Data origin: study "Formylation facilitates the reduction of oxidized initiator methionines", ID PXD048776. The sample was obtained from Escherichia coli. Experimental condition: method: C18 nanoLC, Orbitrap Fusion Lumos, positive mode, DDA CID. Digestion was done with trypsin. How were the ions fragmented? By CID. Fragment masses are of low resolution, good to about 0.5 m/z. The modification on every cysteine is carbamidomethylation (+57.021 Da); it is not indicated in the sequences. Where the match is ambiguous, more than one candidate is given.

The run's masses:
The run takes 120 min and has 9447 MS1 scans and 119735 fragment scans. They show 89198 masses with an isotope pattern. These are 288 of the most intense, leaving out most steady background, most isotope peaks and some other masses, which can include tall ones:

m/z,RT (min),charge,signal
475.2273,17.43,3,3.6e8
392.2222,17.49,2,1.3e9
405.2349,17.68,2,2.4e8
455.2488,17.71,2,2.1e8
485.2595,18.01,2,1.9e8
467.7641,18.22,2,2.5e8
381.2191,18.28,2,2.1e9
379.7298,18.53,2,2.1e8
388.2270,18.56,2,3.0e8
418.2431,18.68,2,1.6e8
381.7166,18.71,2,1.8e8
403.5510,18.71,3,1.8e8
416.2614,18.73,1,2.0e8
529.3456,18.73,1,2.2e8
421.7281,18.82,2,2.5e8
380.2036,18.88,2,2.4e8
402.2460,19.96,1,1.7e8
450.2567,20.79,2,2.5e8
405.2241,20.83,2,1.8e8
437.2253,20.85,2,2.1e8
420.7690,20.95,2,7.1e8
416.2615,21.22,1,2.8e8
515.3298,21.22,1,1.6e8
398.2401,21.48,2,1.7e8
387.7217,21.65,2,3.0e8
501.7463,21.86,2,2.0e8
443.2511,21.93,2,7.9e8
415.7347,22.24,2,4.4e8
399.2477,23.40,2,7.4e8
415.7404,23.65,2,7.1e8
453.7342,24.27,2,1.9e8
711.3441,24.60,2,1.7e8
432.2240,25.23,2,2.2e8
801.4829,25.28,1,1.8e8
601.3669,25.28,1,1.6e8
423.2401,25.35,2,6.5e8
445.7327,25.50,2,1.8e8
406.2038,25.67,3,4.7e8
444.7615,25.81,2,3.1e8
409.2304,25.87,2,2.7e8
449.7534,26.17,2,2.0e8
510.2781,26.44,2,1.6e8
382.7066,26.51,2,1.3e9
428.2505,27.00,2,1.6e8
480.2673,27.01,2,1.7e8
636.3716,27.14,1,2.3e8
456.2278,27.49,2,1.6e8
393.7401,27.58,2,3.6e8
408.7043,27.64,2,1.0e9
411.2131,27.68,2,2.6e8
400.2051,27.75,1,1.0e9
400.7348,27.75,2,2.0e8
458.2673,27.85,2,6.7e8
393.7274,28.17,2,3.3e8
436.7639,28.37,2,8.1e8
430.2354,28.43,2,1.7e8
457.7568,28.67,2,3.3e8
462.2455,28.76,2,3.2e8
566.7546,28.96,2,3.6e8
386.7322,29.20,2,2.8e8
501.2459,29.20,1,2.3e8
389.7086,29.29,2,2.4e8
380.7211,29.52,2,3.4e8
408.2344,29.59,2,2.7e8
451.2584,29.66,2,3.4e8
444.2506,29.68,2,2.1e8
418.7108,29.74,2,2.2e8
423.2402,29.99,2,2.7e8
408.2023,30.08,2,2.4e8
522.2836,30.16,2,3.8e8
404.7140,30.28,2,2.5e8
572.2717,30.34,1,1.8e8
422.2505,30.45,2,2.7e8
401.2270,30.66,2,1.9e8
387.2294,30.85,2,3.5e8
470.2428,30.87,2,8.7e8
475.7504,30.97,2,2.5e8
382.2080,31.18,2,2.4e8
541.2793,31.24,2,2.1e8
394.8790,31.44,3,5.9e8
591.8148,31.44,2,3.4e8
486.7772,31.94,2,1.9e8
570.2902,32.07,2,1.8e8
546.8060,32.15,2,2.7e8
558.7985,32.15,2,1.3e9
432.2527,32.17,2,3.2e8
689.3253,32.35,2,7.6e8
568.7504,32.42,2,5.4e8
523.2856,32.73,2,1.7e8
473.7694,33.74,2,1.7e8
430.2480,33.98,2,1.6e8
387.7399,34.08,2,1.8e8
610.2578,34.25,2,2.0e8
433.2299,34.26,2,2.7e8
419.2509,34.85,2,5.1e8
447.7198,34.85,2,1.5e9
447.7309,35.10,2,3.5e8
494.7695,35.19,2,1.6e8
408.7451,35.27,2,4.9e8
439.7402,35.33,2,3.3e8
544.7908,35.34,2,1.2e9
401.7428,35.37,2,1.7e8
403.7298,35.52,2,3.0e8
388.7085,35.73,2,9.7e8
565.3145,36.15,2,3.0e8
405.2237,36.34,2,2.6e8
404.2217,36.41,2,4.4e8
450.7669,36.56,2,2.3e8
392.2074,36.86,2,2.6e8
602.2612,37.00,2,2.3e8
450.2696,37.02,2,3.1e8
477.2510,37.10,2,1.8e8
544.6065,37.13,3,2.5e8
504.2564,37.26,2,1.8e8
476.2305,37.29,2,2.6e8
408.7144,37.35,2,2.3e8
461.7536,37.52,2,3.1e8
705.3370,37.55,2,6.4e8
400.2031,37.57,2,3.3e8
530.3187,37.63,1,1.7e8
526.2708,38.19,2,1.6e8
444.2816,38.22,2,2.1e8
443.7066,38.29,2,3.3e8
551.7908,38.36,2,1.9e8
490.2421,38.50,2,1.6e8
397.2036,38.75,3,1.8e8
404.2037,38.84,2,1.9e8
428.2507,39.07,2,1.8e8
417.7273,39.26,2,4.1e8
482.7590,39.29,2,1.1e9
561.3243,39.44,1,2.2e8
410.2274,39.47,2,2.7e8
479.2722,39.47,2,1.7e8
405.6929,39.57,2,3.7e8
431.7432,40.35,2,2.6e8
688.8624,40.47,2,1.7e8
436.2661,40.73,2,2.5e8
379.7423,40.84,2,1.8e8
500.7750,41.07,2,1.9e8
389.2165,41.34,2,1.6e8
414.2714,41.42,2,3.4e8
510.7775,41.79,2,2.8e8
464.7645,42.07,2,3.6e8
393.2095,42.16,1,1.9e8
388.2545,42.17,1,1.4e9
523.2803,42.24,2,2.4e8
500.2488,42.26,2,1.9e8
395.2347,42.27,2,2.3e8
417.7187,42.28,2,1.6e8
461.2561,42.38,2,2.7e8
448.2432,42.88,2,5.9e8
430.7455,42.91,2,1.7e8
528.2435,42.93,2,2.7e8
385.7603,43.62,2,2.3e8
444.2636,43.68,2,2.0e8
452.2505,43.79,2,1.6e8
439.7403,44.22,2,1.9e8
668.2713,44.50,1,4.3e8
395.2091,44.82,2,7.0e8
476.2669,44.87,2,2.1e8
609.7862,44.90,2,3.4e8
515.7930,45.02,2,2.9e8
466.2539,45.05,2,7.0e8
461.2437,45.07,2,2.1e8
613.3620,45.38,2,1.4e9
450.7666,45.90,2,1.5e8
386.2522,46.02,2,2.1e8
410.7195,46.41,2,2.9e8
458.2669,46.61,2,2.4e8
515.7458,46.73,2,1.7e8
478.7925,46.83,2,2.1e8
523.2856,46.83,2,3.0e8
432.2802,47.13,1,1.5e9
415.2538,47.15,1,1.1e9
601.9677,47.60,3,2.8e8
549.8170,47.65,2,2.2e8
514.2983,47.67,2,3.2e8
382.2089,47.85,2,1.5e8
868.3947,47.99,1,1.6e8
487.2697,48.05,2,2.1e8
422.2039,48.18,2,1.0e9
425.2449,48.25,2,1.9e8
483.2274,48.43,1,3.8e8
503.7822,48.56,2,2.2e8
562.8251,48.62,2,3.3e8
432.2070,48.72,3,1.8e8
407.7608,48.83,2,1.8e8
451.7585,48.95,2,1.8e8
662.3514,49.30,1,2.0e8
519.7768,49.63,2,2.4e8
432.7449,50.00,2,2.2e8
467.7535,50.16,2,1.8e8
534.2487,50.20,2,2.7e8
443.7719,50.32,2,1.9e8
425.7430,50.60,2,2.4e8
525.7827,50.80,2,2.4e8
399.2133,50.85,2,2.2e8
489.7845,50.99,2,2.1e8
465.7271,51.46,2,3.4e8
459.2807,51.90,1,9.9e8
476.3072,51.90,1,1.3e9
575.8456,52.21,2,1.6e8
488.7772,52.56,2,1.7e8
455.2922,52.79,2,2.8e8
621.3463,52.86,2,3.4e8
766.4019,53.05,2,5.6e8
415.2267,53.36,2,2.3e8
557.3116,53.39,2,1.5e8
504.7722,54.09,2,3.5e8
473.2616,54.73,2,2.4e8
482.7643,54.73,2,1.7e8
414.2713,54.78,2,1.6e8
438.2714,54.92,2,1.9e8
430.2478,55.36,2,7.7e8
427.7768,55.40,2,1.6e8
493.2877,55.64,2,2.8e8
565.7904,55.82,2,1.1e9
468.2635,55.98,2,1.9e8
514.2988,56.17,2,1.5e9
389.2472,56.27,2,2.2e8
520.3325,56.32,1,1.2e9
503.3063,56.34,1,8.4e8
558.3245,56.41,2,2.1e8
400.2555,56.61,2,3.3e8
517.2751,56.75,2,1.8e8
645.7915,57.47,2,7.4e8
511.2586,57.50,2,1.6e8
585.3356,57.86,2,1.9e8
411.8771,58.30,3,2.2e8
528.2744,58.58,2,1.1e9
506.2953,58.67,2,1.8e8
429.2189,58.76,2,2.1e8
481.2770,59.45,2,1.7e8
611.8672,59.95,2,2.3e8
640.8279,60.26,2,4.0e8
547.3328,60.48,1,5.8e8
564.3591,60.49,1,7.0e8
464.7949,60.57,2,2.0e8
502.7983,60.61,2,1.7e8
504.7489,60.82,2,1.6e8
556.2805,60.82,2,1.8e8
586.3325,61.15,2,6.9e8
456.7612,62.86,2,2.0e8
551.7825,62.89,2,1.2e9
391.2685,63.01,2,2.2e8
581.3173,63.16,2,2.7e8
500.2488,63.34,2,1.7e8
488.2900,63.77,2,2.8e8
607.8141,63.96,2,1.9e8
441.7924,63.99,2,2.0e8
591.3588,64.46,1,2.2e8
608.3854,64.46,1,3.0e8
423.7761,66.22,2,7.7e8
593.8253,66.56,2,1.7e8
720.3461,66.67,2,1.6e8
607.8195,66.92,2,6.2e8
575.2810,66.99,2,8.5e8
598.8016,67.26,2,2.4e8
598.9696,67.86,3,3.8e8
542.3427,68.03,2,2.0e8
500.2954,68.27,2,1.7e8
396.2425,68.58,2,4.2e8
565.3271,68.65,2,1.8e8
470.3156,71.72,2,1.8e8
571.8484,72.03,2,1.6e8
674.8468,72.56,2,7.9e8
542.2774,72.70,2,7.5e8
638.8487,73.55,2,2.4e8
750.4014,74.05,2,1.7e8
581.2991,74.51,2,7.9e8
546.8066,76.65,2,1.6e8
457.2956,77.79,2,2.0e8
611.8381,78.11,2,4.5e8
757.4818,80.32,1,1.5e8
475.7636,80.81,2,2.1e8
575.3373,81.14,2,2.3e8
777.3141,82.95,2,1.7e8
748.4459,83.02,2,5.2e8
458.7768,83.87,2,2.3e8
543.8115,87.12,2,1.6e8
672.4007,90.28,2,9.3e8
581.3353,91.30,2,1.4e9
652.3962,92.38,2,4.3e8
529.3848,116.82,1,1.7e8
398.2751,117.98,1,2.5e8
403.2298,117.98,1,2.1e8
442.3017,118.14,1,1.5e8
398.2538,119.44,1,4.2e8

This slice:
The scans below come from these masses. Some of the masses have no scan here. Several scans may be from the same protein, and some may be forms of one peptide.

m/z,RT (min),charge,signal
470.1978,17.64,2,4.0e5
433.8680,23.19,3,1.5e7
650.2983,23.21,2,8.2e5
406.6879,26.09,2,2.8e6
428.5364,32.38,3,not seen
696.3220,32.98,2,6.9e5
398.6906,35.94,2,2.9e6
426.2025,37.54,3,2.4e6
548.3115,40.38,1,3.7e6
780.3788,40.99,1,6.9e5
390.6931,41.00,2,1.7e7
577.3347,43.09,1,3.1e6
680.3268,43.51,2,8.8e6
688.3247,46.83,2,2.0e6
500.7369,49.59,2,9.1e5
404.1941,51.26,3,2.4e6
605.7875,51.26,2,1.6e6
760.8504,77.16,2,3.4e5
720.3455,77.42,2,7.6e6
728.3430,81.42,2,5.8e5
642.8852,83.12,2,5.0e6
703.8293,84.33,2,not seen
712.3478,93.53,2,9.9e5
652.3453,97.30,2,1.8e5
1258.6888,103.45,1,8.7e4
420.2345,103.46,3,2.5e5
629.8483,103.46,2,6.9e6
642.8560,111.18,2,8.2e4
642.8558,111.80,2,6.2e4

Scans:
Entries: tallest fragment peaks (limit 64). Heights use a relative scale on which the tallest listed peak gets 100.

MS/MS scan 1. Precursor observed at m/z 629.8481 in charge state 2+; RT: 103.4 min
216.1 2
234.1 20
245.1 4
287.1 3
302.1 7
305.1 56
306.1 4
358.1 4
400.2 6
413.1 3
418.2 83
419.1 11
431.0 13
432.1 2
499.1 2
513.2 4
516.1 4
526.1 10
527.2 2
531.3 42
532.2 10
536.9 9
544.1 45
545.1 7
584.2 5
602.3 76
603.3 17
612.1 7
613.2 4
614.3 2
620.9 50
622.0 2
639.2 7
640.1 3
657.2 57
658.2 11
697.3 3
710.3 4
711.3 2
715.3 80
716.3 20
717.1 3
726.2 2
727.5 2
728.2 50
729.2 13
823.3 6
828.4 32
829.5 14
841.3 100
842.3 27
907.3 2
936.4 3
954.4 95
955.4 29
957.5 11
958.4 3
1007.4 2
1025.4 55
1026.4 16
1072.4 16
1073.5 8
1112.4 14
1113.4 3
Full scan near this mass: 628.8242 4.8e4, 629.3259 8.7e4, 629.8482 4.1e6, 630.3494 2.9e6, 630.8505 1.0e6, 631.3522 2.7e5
Fragment assignments: y2 +SK 234.1; y3 +A 305.1; y4 +L 418.2; y5 +I 531.3; y6 +A 602.3; y7 +L 715.3; y7++ 358.1; y8 +L 828.4; y9 +E 957.5; y10 +D 1072.4; y10++ 536.9; b3 +DAD 302.1; b4 +E 431.0; b5 +L 544.1; b6 +L 657.2; b7 +A 728.2; b8 +I 841.3; b9 +L 954.4; b10 +A 1025.4; b11 +S 1112.4; y2-H2O 216.1; y3-H2O 287.1; y4-H2O 400.2; y5-H2O 513.2; y6-H2O 584.2; y7-H2O 697.3; b4-H2O 413.1; b5-H2O 526.1; b6-H2O 639.2; b7-H2O 710.3; b8-H2O 823.3; b9-H2O 936.4; b10-H2O 1007.4; a5 516.1; prec-H2O++ 620.9; y4 iso1 419.1; b4 iso1 432.1; b5-H2O iso1 527.2; y5 iso1 532.2; b5 iso1 545.1; y6 iso1 603.3; b6-H2O iso1 640.1; b6 iso1 658.2; b7-H2O iso1 711.3; y7 iso1 716.3; b7 iso1 729.2; y8 iso1 829.5; b8 iso1 842.3; b9 iso1 955.4; y9 iso1 958.4; b10 iso1 1026.4; y10 iso1 1073.5; b11 iso1 1113.4
Match: DADELLAILASK
Match confidence: secure

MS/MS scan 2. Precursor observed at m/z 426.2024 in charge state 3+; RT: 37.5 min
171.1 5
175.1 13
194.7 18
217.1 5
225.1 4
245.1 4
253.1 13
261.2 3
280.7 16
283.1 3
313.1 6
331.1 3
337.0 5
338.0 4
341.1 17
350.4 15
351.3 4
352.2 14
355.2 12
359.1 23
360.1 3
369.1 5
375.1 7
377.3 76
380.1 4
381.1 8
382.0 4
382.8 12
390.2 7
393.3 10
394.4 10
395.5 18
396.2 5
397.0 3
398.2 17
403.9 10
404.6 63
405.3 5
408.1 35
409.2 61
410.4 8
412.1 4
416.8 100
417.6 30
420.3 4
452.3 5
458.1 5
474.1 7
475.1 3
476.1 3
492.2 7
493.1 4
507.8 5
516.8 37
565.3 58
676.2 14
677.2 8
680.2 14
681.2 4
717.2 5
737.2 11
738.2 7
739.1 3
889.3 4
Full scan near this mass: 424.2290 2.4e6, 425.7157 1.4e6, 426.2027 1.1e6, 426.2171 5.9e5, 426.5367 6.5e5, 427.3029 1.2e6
Fragment assignments: y1 +R 175.1; y3++ +GR 194.7; y5++ +GD 280.7; y8++ +DLD 452.3; y9++ +E 516.8; y10++ +P 565.3; y10+++ 377.3; b2 +FP 245.1; b6 717.2; b6++ 359.1; b8 +GD 889.3; b6-H2O++ 350.4; a2 217.1
Match: FPEDLDGDGRR
Match confidence: secure

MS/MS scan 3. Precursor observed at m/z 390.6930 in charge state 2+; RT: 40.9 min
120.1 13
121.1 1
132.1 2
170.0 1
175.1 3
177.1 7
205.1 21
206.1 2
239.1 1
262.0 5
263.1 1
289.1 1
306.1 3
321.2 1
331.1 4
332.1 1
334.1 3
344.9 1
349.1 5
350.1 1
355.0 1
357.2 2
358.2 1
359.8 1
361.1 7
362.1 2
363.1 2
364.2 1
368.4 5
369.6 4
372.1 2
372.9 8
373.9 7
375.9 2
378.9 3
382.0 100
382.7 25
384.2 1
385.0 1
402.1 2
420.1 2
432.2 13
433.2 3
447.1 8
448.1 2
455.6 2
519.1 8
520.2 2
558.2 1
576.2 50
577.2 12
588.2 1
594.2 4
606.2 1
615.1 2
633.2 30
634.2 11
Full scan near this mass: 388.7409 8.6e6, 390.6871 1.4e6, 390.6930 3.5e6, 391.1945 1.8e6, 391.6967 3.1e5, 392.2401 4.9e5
Fragment assignments: y1 +R 175.1; y2 +W 361.1; y3 +A 432.2; y4 +S 519.1; y5 +G 576.2; y6 +G 633.2; b2 +FG 205.1; b3 +G 262.0; b4 +S 349.1; b4-H2O 331.1; a2 177.1; prec-H2O++ 382.0; prec-NH3++ 382.7; b4 iso1 350.1; y2 iso1 362.1; y3 iso1 433.2; y4 iso1 520.2; y5 iso1 577.2; y6 iso1 634.2
Match: FGGSAWR
Match confidence: secure

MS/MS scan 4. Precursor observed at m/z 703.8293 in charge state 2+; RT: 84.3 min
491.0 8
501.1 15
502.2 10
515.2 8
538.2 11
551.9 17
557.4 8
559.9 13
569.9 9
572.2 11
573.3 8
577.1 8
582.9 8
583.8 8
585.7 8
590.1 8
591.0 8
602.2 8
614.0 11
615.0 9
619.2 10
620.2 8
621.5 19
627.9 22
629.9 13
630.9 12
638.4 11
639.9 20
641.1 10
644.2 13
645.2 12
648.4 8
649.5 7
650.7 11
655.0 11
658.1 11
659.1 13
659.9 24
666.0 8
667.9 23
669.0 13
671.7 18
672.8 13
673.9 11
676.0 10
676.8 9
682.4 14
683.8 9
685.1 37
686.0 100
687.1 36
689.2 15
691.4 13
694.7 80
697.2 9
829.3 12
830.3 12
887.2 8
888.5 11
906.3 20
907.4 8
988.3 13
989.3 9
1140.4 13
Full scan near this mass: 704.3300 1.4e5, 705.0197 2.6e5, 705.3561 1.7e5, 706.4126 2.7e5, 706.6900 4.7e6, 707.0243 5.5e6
Fragment assignments: y4 501.1; y5 +L 614.0; y8 +GSE 887.2; y9 +T 988.3; b6 577.1; b9 +SEL 906.3; b11 +SM(+15.99) 1140.4; prec-H2O++ 694.7; b9 iso1 907.4; y9 iso1 989.3
Match: YAALTGSELSM(+15.99)TF
Match confidence: secure

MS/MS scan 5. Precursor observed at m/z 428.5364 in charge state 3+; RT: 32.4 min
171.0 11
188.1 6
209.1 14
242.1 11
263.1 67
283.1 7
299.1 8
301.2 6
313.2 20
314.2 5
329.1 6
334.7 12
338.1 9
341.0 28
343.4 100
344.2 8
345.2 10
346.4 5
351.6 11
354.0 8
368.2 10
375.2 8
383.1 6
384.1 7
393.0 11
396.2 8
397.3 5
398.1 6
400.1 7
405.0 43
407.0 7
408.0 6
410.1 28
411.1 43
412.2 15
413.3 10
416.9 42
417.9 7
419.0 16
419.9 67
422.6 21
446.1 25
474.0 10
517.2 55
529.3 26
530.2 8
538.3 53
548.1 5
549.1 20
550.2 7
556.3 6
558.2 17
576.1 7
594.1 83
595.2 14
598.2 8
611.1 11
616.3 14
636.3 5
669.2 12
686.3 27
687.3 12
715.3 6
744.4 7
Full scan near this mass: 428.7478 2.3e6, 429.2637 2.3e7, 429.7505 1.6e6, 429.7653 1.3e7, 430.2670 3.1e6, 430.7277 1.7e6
Fragment assignments: y3 +MNR 419.9; y4 +E 549.1; y5 +H 686.3; y5++ 343.4; y6++ +L 400.1; y7++ +F 474.0; y8++ +E 538.3; y9+++ +H 405.0; b2 +AH 209.1; b3 +E 338.1; b5 +FL 598.2; b6++ +H 368.2; prec-H2O+++ 422.6; y4 iso1 550.2; y5 iso1 687.3
Match: AHEFLHEMNR
Match confidence: secure

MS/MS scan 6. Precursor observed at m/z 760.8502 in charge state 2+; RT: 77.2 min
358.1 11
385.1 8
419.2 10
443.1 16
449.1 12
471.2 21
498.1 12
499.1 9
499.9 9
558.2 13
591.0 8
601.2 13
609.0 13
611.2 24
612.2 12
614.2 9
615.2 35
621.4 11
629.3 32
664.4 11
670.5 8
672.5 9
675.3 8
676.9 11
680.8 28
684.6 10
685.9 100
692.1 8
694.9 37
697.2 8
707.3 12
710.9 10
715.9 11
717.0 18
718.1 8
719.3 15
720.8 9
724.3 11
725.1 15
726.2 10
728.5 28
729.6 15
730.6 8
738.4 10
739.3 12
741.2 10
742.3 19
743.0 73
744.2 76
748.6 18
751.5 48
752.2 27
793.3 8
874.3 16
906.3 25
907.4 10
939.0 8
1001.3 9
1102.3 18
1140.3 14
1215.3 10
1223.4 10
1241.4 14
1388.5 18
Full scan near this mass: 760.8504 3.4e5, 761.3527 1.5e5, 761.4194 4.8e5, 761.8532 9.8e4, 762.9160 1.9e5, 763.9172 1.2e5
Against scan 4, this peptide measures about 114.04 Da heavier. Shared peaks include that scan's b9 and b11. Moved by the same mass: scan 4's y4 to 615.2 (y5 here), y8 to 1001.3 (y9 here), y9 to 1102.3 (y10 here).
Fragment assignments: y5 615.2; y9 1001.3; y10 +T 1102.3; y11 +L 1215.3; b4 419.2; b8 793.3; b9 +L 906.3; b11 +SM(+15.99) 1140.3; b12 +T 1241.4; b13 +F 1388.5; b12-H2O 1223.4; prec-H2O++ 751.5; b9 iso1 907.4
Match: YAALTGSELSM(+15.99)TFN
Match confidence: secure

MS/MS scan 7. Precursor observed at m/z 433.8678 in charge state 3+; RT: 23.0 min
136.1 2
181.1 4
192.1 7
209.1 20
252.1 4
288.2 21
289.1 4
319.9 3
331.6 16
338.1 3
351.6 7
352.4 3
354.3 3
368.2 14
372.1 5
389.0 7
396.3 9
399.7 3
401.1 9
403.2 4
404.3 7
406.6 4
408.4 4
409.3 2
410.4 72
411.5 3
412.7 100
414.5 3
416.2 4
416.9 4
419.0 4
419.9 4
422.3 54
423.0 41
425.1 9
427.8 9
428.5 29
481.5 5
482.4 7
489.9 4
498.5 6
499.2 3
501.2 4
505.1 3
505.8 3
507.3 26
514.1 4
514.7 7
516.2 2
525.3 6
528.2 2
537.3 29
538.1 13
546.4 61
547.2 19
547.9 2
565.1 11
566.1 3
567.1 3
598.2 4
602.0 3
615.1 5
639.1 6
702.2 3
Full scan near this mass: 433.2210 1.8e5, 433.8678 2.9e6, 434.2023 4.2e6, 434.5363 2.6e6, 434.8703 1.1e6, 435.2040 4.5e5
Against scan 5, the neutral mass is about 15.99 Da heavier. The peaks in common include scan 5's b2, b3, b5 and b6++. Shifted by that mass, divided by the ion's charge: that scan's y4 to 565.1, y8++ to 546.4, y9+++ to 410.4.
Fragment assignments: y4 565.1; y8++ 546.4; y9+++ +H 410.4; b2 +AH 209.1; b3 +E 338.1; b5 +FL 598.2; b6++ +H 368.2; y8-H2O++ 537.3; a2 181.1; y4 iso1 566.1
Match: AHEFLHEM(+15.99)NR
Match confidence: secure

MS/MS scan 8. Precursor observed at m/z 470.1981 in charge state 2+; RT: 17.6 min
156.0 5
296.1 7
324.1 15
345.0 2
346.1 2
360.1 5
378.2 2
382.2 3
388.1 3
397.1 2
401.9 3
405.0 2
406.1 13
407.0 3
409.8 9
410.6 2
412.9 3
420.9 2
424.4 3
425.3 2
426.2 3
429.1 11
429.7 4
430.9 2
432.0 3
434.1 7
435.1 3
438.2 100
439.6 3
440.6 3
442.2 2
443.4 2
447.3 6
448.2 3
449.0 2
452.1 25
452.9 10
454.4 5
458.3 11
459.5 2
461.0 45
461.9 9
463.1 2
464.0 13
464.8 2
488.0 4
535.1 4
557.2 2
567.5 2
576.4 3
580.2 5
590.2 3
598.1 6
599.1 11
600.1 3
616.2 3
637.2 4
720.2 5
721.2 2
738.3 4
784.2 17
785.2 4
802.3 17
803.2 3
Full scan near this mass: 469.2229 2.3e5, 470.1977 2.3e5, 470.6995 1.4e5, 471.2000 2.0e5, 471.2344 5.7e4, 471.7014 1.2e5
Fragment assignments: y1 +H 156.0; y3 +GM(+15.99) 360.1; y5 +QQ 616.2; y6 +W 802.3; b2 +HW 324.1; b3 +Q 452.1; b4 +Q 580.2; b5 +G 637.2; b6 +M(+15.99) 784.2; y5-NH3 599.1; b3-H2O 434.1; a2 296.1; prec-H2O++ 461.0; b3 iso1 452.9; y5-NH3 iso1 600.1; y6 iso1 803.2
Match: HWQQGM(+15.99)H
Match confidence: secure

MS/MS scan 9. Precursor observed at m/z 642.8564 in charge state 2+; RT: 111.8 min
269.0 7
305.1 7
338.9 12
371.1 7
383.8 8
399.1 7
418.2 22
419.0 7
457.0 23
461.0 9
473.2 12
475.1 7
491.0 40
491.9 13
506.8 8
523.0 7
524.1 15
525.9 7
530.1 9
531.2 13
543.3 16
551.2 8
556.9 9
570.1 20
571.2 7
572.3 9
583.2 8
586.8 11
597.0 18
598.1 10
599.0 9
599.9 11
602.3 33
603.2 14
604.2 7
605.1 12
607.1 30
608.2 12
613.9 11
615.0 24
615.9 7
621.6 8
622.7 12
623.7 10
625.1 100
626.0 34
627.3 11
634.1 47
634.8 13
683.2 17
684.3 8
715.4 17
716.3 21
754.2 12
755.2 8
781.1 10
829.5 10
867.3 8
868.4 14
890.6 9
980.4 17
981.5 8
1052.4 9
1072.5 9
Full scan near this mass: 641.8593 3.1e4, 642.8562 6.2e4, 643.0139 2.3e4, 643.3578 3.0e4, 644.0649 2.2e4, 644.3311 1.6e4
Relative to scan 1, the neutral mass is about 26.02 Da heavier. Recurring here: scan 1's y3, y4, y5, y6, y7 and y10. Moved by the same mass: scan 1's b4 to 457.0, b5 to 570.1, b6 to 683.2, b7 to 754.2, b8 to 867.3.
Fragment assignments: y3 +ASK 305.1; y4 +L 418.2; y5 +I 531.2; y6 +A 602.3; y7 +L 715.4; y10 +DEL 1072.5; y11++ +A 572.3; b4 457.0; b5 +L 570.1; b6 +L 683.2; b7 +A 754.2; b8 +I 867.3; b9 +L 980.4; prec-H2O++ 634.1; y4 iso1 419.0; b5 iso1 571.2; y6 iso1 603.2; b6 iso1 684.3; b7 iso1 755.2; b9 iso1 981.5
Match: (+26.02)-DADELLAILASK
Match confidence: probable

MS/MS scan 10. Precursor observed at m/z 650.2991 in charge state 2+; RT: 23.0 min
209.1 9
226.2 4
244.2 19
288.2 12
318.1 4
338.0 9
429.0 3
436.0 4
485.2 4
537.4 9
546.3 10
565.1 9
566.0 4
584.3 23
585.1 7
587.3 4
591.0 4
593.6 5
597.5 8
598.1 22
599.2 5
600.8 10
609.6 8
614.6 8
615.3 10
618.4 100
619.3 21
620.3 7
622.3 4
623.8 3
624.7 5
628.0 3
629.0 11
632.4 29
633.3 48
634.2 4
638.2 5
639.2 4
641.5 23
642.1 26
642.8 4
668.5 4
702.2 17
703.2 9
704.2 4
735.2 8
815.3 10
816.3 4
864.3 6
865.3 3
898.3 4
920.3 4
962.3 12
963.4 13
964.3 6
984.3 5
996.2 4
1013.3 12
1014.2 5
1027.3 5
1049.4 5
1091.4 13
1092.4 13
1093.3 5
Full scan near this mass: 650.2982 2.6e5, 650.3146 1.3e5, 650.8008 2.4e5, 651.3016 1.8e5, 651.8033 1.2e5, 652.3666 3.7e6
Same neutral mass as scan 7, in a different charge state and at about the same time. The peaks in common include scan 7's b2, b3, b5, y4 and y8++.
Fragment assignments: y3 +M(+15.99)NR 436.0; y4 +E 565.1; y5 +H 702.2; y6 +L 815.3; y7 +F 962.3; y8 +E 1091.4; y8++ 546.3; y9++ +H 614.6; b2 +AH 209.1; b3 +E 338.0; b4 +F 485.2; b5 +L 598.1; b6 +H 735.2; b7 +E 864.3; prec-H2O++ 641.5; prec-NH3++ 642.1; y4 iso1 566.0; b5 iso1 599.2; y5 iso1 703.2; y6 iso1 816.3; b7 iso1 865.3
Match: AHEFLHEM(+15.99)NR
Match confidence: secure

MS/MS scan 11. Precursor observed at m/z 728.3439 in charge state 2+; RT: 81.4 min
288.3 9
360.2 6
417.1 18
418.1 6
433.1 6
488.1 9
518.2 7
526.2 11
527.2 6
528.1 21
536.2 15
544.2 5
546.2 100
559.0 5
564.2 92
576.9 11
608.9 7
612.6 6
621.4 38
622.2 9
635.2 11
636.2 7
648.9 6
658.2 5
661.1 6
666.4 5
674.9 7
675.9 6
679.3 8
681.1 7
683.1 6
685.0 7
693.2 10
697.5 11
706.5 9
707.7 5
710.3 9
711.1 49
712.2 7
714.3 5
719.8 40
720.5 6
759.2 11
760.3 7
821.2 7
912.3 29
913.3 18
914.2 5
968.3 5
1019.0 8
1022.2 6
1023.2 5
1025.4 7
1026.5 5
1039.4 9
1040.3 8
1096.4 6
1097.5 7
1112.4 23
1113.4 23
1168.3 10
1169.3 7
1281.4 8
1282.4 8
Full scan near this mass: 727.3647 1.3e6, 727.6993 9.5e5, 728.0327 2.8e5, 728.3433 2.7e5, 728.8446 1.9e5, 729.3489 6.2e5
Fragment assignments: y2 +LR 288.3; y3 +E 417.1; y4 +A 488.1; y5 +F 635.2; y7 +NM(+31.99) 912.3; y8 +L 1025.4; y9 +S 1112.4; y10++ +E 621.4; b5 544.2; b6 +N 658.2; b7 +M(+31.99) 821.2; b8 +F 968.3; b9 +A 1039.4; b10 +E 1168.3; b11 +L 1281.4; b5-H2O 526.2; b9-NH3 1022.2; y3 iso1 418.1; y7 iso1 913.3; b9-NH3 iso1 1023.2; y8 iso1 1026.5; b10 iso1 1169.3; b11 iso1 1282.4
Match: DVESLNM(+31.99)FAELR
Match confidence: probable

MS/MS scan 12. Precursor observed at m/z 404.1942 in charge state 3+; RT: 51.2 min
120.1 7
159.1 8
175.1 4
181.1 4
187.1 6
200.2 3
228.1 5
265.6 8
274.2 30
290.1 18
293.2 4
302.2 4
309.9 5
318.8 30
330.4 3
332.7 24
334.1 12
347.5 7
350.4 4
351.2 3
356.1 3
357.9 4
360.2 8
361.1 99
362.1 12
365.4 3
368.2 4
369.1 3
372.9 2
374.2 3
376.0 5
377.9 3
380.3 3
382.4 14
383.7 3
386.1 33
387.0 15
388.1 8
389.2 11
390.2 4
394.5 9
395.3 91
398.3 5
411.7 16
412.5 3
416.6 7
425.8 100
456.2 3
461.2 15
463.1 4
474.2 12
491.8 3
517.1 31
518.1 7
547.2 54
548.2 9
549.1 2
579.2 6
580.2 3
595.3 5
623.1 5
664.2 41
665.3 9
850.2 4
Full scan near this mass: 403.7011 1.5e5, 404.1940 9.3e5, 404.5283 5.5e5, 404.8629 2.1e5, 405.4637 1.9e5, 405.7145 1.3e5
Fragment assignments: y1 +R 175.1; y2 +D 290.1; y3 +A 361.1; y3++ 181.1; y4 +W 547.2; y4++ 274.2; b2 +KV 228.1; b4 +CE 517.1; b5 +F 664.2; b5++ 332.7; b6 +W 850.2; b6++ 425.8; b7++ +A 461.2; a2 200.2; a3 360.2; y4-NH3++ or y4-H2O++ 265.6; F immonium 120.1; W immonium 159.1; y3 iso1 362.1; b4 iso1 518.1; y4 iso1 548.2; b5 iso1 665.3
Match: KVCEFWADR
Match confidence: secure

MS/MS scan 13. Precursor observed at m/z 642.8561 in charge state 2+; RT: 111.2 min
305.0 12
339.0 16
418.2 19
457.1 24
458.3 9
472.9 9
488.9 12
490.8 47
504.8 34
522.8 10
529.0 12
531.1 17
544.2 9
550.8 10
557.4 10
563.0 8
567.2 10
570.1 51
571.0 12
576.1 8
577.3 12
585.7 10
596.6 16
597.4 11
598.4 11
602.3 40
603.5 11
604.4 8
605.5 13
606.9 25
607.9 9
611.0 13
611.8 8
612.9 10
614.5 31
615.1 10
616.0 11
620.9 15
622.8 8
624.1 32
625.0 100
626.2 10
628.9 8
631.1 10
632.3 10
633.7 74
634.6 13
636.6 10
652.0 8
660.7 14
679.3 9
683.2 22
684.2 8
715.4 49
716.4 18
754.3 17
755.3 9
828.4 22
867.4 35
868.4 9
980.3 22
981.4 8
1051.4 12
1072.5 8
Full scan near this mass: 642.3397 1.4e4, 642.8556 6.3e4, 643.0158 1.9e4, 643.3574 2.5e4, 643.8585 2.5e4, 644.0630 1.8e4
Same precursor as scan 9. Recurring here: scan 9's b7, b8, y3, y4, y5, y6, y7 and y10.
Fragment assignments: y3 +ASK 305.0; y4 +L 418.2; y5 +I 531.1; y6 +A 602.3; y7 +L 715.4; y8 +L 828.4; y10 +DE 1072.5; b4 457.1; b5 +L 570.1; b6 +L 683.2; b7 +A 754.3; b8 +I 867.4; b10 +LA 1051.4; prec-H2O++ 633.7; b4 iso1 458.3; b5 iso1 571.0; b6 iso1 684.2; y7 iso1 716.4; b7 iso1 755.3; b8 iso1 868.4
Match: (+26.02)-DADELLAILASK
Match confidence: probable

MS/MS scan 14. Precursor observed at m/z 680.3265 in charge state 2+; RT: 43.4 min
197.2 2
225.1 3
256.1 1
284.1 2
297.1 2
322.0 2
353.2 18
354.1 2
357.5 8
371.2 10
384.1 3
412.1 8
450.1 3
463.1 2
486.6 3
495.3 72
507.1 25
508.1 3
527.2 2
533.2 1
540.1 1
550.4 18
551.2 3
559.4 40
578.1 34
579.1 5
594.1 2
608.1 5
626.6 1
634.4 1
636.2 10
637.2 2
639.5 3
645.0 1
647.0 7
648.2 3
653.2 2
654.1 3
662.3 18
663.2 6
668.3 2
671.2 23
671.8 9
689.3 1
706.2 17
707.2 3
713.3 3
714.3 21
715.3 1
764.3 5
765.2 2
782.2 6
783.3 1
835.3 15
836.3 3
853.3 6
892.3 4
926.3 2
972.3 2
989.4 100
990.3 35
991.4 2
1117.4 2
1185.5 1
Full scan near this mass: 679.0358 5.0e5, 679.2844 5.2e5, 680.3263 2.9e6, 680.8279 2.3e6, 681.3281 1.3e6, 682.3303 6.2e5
Fragment assignments: y2 +M(+15.99)R 322.0; y4 +GQ 507.1; y5 +A 578.1; y6 +Q 706.2; y8 +PW 989.4; y8++ 495.3; y9 +Q 1117.4; y9++ 559.4; b3 +EIQ 371.2; b5 +PW 654.1; b6 +Q 782.2; b7 +A 853.3; b2-H2O 225.1; b3-H2O 353.2; b5-H2O 636.2; b6-H2O 764.3; b7-H2O 835.3; prec-H2O++ 671.2; y4 iso1 508.1; y5 iso1 579.1; y6 iso1 707.2; b6 iso1 783.3; y8 iso1 990.3
Match: EIQPWQAGQM(+15.99)R
Match confidence: secure

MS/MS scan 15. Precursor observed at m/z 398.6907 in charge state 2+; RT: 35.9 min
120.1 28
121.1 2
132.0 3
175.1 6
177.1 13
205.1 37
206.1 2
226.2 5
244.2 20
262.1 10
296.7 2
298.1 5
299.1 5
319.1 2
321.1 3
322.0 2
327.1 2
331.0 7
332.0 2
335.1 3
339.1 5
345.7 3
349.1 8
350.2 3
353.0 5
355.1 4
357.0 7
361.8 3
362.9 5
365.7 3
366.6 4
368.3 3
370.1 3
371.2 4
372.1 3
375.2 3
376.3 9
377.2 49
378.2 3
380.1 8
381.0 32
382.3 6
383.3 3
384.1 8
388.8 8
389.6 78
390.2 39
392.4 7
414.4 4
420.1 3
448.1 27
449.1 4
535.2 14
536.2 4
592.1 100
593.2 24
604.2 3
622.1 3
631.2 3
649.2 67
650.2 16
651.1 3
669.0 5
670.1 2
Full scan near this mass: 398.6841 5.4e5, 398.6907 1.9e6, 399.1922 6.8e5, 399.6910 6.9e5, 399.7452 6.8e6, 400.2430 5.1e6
Compared with scan 3, the neutral mass is about 16.00 Da heavier. Shared peaks include scan 3's b2, b3, b4 and y1. Shifted by that mass: that scan's y2 to 377.2, y3 to 448.1, y4 to 535.2, y5 to 592.1, y6 to 649.2.
Fragment assignments: y1 +R 175.1; y2 +W(+15.99) 377.2; y3 +A 448.1; y4 +S 535.2; y5 +G 592.1; y6 +G 649.2; b2 +FG 205.1; b3 +G 262.1; b4 +S 349.1; b5 +A 420.1; y6-H2O 631.2; b3-H2O 244.2; b4-H2O 331.0; b6-H2O 604.2; a2 177.1; prec-H2O++ 389.6; y2 iso1 378.2; y3 iso1 449.1; y4 iso1 536.2; y5 iso1 593.2; y6 iso1 650.2
Match: FGGSAW(+15.99)R
Match confidence: probable

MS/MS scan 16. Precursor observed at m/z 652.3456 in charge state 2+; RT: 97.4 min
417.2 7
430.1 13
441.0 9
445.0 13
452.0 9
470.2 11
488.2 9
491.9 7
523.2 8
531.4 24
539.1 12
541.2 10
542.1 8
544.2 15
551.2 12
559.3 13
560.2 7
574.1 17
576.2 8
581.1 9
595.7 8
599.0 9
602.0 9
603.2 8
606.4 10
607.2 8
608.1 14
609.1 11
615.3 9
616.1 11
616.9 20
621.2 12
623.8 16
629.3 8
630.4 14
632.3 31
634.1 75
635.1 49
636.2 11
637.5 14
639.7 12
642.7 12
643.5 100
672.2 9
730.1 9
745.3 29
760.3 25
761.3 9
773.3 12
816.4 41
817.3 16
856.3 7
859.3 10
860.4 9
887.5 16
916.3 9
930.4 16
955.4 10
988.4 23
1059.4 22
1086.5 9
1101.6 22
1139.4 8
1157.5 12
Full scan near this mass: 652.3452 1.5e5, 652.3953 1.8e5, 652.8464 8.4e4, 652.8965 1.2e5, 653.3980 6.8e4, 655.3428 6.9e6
Fragment assignments: y4 574.1; y5 +W 760.3; y6 +V 859.3; y6++ 430.1; y7 +A 930.4; y8 +E 1059.4; b4 445.0; b5 +V 544.2; b7 +WW 916.3; b9 +LQ 1157.5; b9-H2O 1139.4; a4 417.2; prec-H2O++ 643.5; y5 iso1 761.3
Match: PFEAVWWLQK
Match confidence: secure

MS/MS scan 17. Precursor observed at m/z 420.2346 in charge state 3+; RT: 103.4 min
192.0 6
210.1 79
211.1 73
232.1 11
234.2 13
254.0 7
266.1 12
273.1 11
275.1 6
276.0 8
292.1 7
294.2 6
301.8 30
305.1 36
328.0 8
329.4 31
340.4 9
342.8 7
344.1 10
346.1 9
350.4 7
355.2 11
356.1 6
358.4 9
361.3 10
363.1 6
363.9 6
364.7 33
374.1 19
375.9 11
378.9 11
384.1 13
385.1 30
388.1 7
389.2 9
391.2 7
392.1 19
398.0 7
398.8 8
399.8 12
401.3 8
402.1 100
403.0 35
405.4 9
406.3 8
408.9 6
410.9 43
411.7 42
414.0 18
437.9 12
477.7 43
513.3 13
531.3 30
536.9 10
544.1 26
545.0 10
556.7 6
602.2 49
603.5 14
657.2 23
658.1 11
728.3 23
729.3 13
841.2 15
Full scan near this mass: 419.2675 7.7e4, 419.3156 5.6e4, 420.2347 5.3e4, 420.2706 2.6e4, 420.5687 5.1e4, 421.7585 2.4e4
The same neutral mass as scan 1, at another charge and at about the same time. Recurring here: that scan's b6, b7, y2, y3, y5, y6, y7++ and y10++.
Fragment assignments: y2 +SK 234.2; y3 +A 305.1; y5 +IL 531.3; y5++ 266.1; y6 +A 602.2; y6++ 301.8; y7++ +L 358.4; y10++ +DEL 536.9; b5 544.1; b6 +L 657.2; b6++ 329.4; b7 +A 728.3; b7++ 364.7; b9++ +IL 477.7; b11++ +AS 556.7; b10++ or y5-H2O 513.3; b5 iso1 545.0; b6 iso1 658.1; b7 iso1 729.3
Match: DADELLAILASK
Match confidence: secure

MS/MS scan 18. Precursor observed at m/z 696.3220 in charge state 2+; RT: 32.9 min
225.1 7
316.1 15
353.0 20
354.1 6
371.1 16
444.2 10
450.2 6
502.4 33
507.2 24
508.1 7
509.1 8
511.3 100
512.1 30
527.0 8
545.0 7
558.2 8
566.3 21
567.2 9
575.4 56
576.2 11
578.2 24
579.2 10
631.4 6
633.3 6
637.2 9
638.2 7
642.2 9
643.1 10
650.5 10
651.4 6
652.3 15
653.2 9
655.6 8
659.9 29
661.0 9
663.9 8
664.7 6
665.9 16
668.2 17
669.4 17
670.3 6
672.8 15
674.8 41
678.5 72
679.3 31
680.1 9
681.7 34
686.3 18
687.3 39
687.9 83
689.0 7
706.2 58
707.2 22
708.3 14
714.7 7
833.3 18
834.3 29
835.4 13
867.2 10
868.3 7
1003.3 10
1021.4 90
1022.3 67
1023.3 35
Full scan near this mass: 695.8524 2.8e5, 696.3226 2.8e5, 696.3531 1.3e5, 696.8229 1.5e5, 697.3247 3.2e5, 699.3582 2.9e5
Relative to scan 14, the neutral mass is about 31.99 Da heavier. The peaks in common include scan 14's b3, y4, y5 and y6. Moved by the same mass, divided by the ion's charge: that scan's b5 to 686.3, y8 to 1021.4, y8++ to 511.3, y9++ to 575.4.
Fragment assignments: y4 507.2; y5 +A 578.2; y6 +Q 706.2; y8 +PW(+31.99) 1021.4; y8++ 511.3; y9++ +Q 575.4; b3 +EIQ 371.1; b5 +PW(+31.99) 686.3; b2-H2O 225.1; b3-H2O 353.0; b5-H2O 668.2; b7-H2O 867.2; prec-H2O++ 687.3; y4 iso1 508.1; y5 iso1 579.2; y6 iso1 707.2; y8 iso1 1022.3
Match: EIQPW(+31.99)QAGQM(+15.99)R
Match confidence: probable

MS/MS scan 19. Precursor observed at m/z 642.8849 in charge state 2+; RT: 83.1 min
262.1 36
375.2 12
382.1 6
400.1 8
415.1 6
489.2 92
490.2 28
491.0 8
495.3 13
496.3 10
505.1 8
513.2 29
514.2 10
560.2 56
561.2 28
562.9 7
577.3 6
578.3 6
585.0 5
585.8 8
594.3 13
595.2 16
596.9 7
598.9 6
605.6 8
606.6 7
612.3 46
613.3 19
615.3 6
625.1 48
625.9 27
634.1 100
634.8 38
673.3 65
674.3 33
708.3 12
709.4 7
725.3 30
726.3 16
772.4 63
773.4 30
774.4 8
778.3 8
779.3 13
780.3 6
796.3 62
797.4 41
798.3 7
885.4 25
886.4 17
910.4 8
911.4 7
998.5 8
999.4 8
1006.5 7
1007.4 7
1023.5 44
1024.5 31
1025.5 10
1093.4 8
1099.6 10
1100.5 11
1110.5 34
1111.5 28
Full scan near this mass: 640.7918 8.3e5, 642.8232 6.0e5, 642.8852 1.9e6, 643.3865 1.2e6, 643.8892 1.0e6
Fragment assignments: y2 +SR 262.1; y3 +L 375.2; y4 +N 489.2; y5 +A 560.2; y6 +I 673.3; y7 +V 772.4; y8 +L 885.4; y9 +L 998.5; y10 +T 1099.6; b4 400.1; b5 +L 513.2; b6 +V 612.3; b7 +I 725.3; b8 +A 796.3; b9 +N 910.4; b10 +L 1023.5; b11 +S 1110.5; b4-H2O 382.1; b5-H2O 495.3; b6-H2O 594.3; b6-NH3 595.2; b7-NH3 708.3; b8-H2O 778.3; b8-NH3 779.3; b10-NH3 1006.5; b11-NH3 1093.4; prec-H2O++ 634.1; y4 iso1 490.2; b5 iso1 514.2; y5 iso1 561.2; b6 iso1 613.3; y6 iso1 674.3; b7-NH3 iso1 709.4; b7 iso1 726.3; y7 iso1 773.4; b8-NH3 iso1 780.3; b8 iso1 797.4; y8 iso1 886.4; b10 iso1 1024.5; b11 iso1 1111.5
Match: GQTLLVIANLSR
Match confidence: secure

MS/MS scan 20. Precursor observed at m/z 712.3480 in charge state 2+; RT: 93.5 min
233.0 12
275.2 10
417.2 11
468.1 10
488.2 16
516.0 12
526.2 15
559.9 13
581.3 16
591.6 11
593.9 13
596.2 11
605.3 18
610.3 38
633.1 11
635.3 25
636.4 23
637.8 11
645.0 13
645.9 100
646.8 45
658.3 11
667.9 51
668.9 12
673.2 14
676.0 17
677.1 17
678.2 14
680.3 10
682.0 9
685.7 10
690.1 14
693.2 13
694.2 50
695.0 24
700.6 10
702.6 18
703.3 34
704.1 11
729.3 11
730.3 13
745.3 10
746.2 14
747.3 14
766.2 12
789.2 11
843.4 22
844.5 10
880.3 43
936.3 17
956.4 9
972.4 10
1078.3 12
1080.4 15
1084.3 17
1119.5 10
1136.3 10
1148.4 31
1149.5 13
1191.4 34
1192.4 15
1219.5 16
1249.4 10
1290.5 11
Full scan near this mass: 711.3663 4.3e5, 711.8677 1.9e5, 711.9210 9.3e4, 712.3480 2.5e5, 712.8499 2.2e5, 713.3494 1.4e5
Against scan 11, the neutral mass is about 31.99 Da lighter. The peaks in common include that scan's b6, y3, y4 and y5. Moved by the same mass: scan 11's b7 to 789.2, b8 to 936.3, b11 to 1249.4, y7 to 880.3, y9 to 1080.4.
Fragment assignments: y3 +ELR 417.2; y4 +A 488.2; y5 +F 635.3; y6 +M 766.2; y7 +N 880.3; y9 +SL 1080.4; y10++ +E 605.3; b6 658.3; b7 +M 789.2; b8 +F 936.3; b11 +AEL 1249.4; y11-H2O++ 645.9; b5-H2O 526.2; prec-H2O++ 703.3
Match: DVESLNMFAELR
Match confidence: secure

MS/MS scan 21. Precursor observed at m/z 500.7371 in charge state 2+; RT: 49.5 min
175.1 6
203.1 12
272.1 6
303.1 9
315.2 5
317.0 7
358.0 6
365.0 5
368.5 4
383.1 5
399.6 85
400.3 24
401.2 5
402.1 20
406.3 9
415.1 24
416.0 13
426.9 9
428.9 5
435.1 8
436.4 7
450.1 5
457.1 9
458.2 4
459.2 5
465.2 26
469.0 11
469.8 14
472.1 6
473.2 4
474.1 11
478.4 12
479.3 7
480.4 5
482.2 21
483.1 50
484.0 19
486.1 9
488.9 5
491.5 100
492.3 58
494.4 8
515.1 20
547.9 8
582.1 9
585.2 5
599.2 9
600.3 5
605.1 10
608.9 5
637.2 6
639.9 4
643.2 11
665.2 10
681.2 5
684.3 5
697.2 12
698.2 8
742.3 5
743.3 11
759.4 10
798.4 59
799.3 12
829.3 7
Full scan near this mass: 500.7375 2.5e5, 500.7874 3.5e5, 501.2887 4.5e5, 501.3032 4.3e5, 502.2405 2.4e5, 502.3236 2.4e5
Fragment assignments: y2 +M(+15.99)H 303.1; y3 +V 402.1; y4 +L 515.1; y5 +Q 643.2; y6 +W 829.3; y6++ 415.1; b3 +GNW 358.0; b4 +Q 486.1; b5 +L 599.2; b5-NH3 582.1; b6-NH3 681.2; prec-H2O++ 491.5
Match: GNWQLVM(+15.99)H
Match confidence: probable
Other contenders: GNWQLVMH(+15.99) (outside chance)
The site of the modification is ambiguous.

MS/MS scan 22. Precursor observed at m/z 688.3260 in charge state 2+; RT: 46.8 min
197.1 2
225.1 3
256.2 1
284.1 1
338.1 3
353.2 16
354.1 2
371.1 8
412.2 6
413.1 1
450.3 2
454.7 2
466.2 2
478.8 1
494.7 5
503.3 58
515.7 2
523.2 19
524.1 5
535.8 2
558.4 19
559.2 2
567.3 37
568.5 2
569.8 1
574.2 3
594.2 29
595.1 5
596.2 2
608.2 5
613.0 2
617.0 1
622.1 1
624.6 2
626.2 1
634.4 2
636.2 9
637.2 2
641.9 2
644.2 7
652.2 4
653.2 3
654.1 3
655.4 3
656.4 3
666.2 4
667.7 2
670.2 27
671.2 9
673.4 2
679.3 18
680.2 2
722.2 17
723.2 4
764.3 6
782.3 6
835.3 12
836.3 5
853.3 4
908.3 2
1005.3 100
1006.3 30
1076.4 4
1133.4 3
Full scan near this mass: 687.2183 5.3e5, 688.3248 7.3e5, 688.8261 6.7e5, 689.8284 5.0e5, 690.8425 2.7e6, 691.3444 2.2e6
Compared with scan 18, the neutral mass is about 15.99 Da lighter. Shared peaks include that scan's b3. Shifted by that mass, divided by the ion's charge: scan 18's y8 to 1005.3, y8++ to 503.3, y9++ to 567.3.
Fragment assignments: y2 +M(+31.99)R 338.1; y3 +Q 466.2; y4 +G 523.2; y5 +A 594.2; y6 +Q 722.2; y7 +W 908.3; y8 +P 1005.3; y8++ 503.3; y9 +Q 1133.4; y9++ 567.3; b3 +EIQ 371.1; b5 +PW 654.1; b6 +Q 782.3; b7 +A 853.3; b2-H2O 225.1; b3-H2O 353.2; b4-H2O 450.3; b5-H2O 636.2; b6-H2O 764.3; b7-H2O 835.3; prec-H2O++ 679.3; y4 iso1 524.1; y5 iso1 595.1; y6 iso1 723.2; y8 iso1 1006.3
Match: EIQPWQAGQM(+31.99)R
Match confidence: probable

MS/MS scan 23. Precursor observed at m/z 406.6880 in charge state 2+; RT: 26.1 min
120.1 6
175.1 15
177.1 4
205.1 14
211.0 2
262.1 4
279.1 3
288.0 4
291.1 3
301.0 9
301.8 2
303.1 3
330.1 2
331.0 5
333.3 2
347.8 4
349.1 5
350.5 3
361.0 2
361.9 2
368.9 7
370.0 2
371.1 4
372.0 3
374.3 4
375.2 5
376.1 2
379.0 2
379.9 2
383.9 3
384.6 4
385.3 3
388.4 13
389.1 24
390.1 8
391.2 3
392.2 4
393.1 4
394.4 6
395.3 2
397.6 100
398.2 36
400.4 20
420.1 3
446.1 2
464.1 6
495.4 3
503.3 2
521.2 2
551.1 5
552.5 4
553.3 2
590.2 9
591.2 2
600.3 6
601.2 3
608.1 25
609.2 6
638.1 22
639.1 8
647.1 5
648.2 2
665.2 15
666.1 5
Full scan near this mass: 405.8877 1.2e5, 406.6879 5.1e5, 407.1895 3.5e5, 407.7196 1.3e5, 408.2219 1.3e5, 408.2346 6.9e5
Relative to scan 3, the neutral mass is about 31.99 Da heavier. The peaks in common include scan 3's b2, b3, b4 and y1. Shifted by that mass: scan 3's y3 to 464.1, y4 to 551.1, y5 to 608.1, y6 to 665.2.
Fragment assignments: y1 +R 175.1; y3 +AW(+31.99) 464.1; y4 +S 551.1; y5 +G 608.1; y6 +G 665.2; b2 +FG 205.1; b3 +G 262.1; b4 +S 349.1; b5 +A 420.1; b6 +W(+31.99) 638.1; y3-H2O 446.1; y5-H2O 590.2; y6-H2O 647.1; b4-H2O 331.0; a2 177.1; prec-H2O++ 397.6; y5 iso1 609.2; b6 iso1 639.1; y6 iso1 666.1
Match: FGGSAW(+31.99)R
Match confidence: probable

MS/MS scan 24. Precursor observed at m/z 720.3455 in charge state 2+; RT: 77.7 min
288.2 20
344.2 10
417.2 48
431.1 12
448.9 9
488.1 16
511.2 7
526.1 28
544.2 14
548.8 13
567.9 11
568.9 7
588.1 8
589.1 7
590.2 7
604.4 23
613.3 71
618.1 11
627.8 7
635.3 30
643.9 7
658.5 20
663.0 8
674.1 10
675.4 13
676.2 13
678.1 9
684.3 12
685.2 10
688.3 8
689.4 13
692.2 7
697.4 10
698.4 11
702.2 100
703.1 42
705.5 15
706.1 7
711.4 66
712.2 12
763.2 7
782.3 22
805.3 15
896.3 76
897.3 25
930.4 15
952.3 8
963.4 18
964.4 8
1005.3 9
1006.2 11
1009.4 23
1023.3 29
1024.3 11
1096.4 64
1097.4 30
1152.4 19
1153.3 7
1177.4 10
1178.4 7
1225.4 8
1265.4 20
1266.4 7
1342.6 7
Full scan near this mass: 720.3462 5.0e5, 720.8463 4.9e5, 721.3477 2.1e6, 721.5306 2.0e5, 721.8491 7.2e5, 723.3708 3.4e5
Relative to scan 20, this peptide measures about 16.00 Da heavier. The peaks in common include that scan's y3, y4 and y5. Moved by the same mass: that scan's b7 to 805.3, b8 to 952.3, b11 to 1265.4, y6 to 782.3, y7 to 896.3.
Fragment assignments: y2 +LR 288.2; y3 +E 417.2; y4 +A 488.1; y5 +F 635.3; y6 +M(+15.99) 782.3; y7 +N 896.3; y7++ 448.9; y8 +L 1009.4; y9 +S 1096.4; y9++ 548.8; y10 +E 1225.4; y10++ 613.3; y11++ +V 663.0; b3 +DVE 344.2; b4 +S 431.1; b5 +L 544.2; b7 +NM(+15.99) 805.3; b8 +F 952.3; b9 +A 1023.3; b10 +E 1152.4; b11 +L 1265.4; y10-H2O++ 604.4; b5-H2O 526.1; b9-H2O 1005.3; b9-NH3 1006.2; prec-H2O++ 711.4; y7 iso1 897.3; b9 iso1 1024.3; y9 iso1 1097.4; b10 iso1 1153.3; b11 iso1 1266.4
Match: DVESLNM(+15.99)FAELR
Match confidence: secure

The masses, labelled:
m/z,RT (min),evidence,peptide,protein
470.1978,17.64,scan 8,HWQQGM(+15.99)H,treC
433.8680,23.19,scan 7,AHEFLHEM(+15.99)NR,treC
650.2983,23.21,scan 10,AHEFLHEM(+15.99)NR,treC
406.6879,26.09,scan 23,FGGSAW(+31.99)R,treC
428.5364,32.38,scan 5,AHEFLHEMNR,treC
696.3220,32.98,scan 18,EIQPW(+31.99)QAGQM(+15.99)R,treC
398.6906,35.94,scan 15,FGGSAW(+15.99)R,treC
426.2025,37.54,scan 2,FPEDLDGDGRR,treC
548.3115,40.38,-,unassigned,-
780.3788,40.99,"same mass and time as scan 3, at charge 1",FGGSAWR,treC
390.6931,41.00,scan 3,FGGSAWR,treC
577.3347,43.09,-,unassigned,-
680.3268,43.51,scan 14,EIQPWQAGQM(+15.99)R,treC
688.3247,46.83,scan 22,EIQPWQAGQM(+31.99)R,treC
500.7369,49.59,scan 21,GNWQLVM(+15.99)H (site uncertain),treC
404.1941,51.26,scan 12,KVCEFWADR,treC
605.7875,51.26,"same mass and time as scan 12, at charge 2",KVCEFWADR,treC
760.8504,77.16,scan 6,YAALTGSELSM(+15.99)TFN,treC
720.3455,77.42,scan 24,DVESLNM(+15.99)FAELR,treC
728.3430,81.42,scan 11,DVESLNM(+31.99)FAELR,treC
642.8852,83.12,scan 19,GQTLLVIANLSR,treC
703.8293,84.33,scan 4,YAALTGSELSM(+15.99)TF,treC
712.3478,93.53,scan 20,DVESLNMFAELR,treC
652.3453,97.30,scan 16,PFEAVWWLQK,treC
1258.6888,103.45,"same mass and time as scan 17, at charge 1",DADELLAILASK,treC
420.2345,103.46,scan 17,DADELLAILASK,treC
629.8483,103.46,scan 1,DADELLAILASK,treC
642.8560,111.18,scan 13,(+26.02)-DADELLAILASK,treC
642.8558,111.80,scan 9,(+26.02)-DADELLAILASK,treC

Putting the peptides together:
- Scans 1, 2, 3, 4, 5, 6, 7, 8, 9, 10, 11, 12, 13, 14, 15, 16, 17, 18, 19, 20, 21, 22, 23 and 24: 13 peptides of Trehalose-6-phosphate hydrolase (treC, P28904). These scans cover residues 145-151, 184-192, 211-221, 229-238, 263-276, 306-312, 381-392, 397-408, 496-526 and 542-551 of its 551 residues.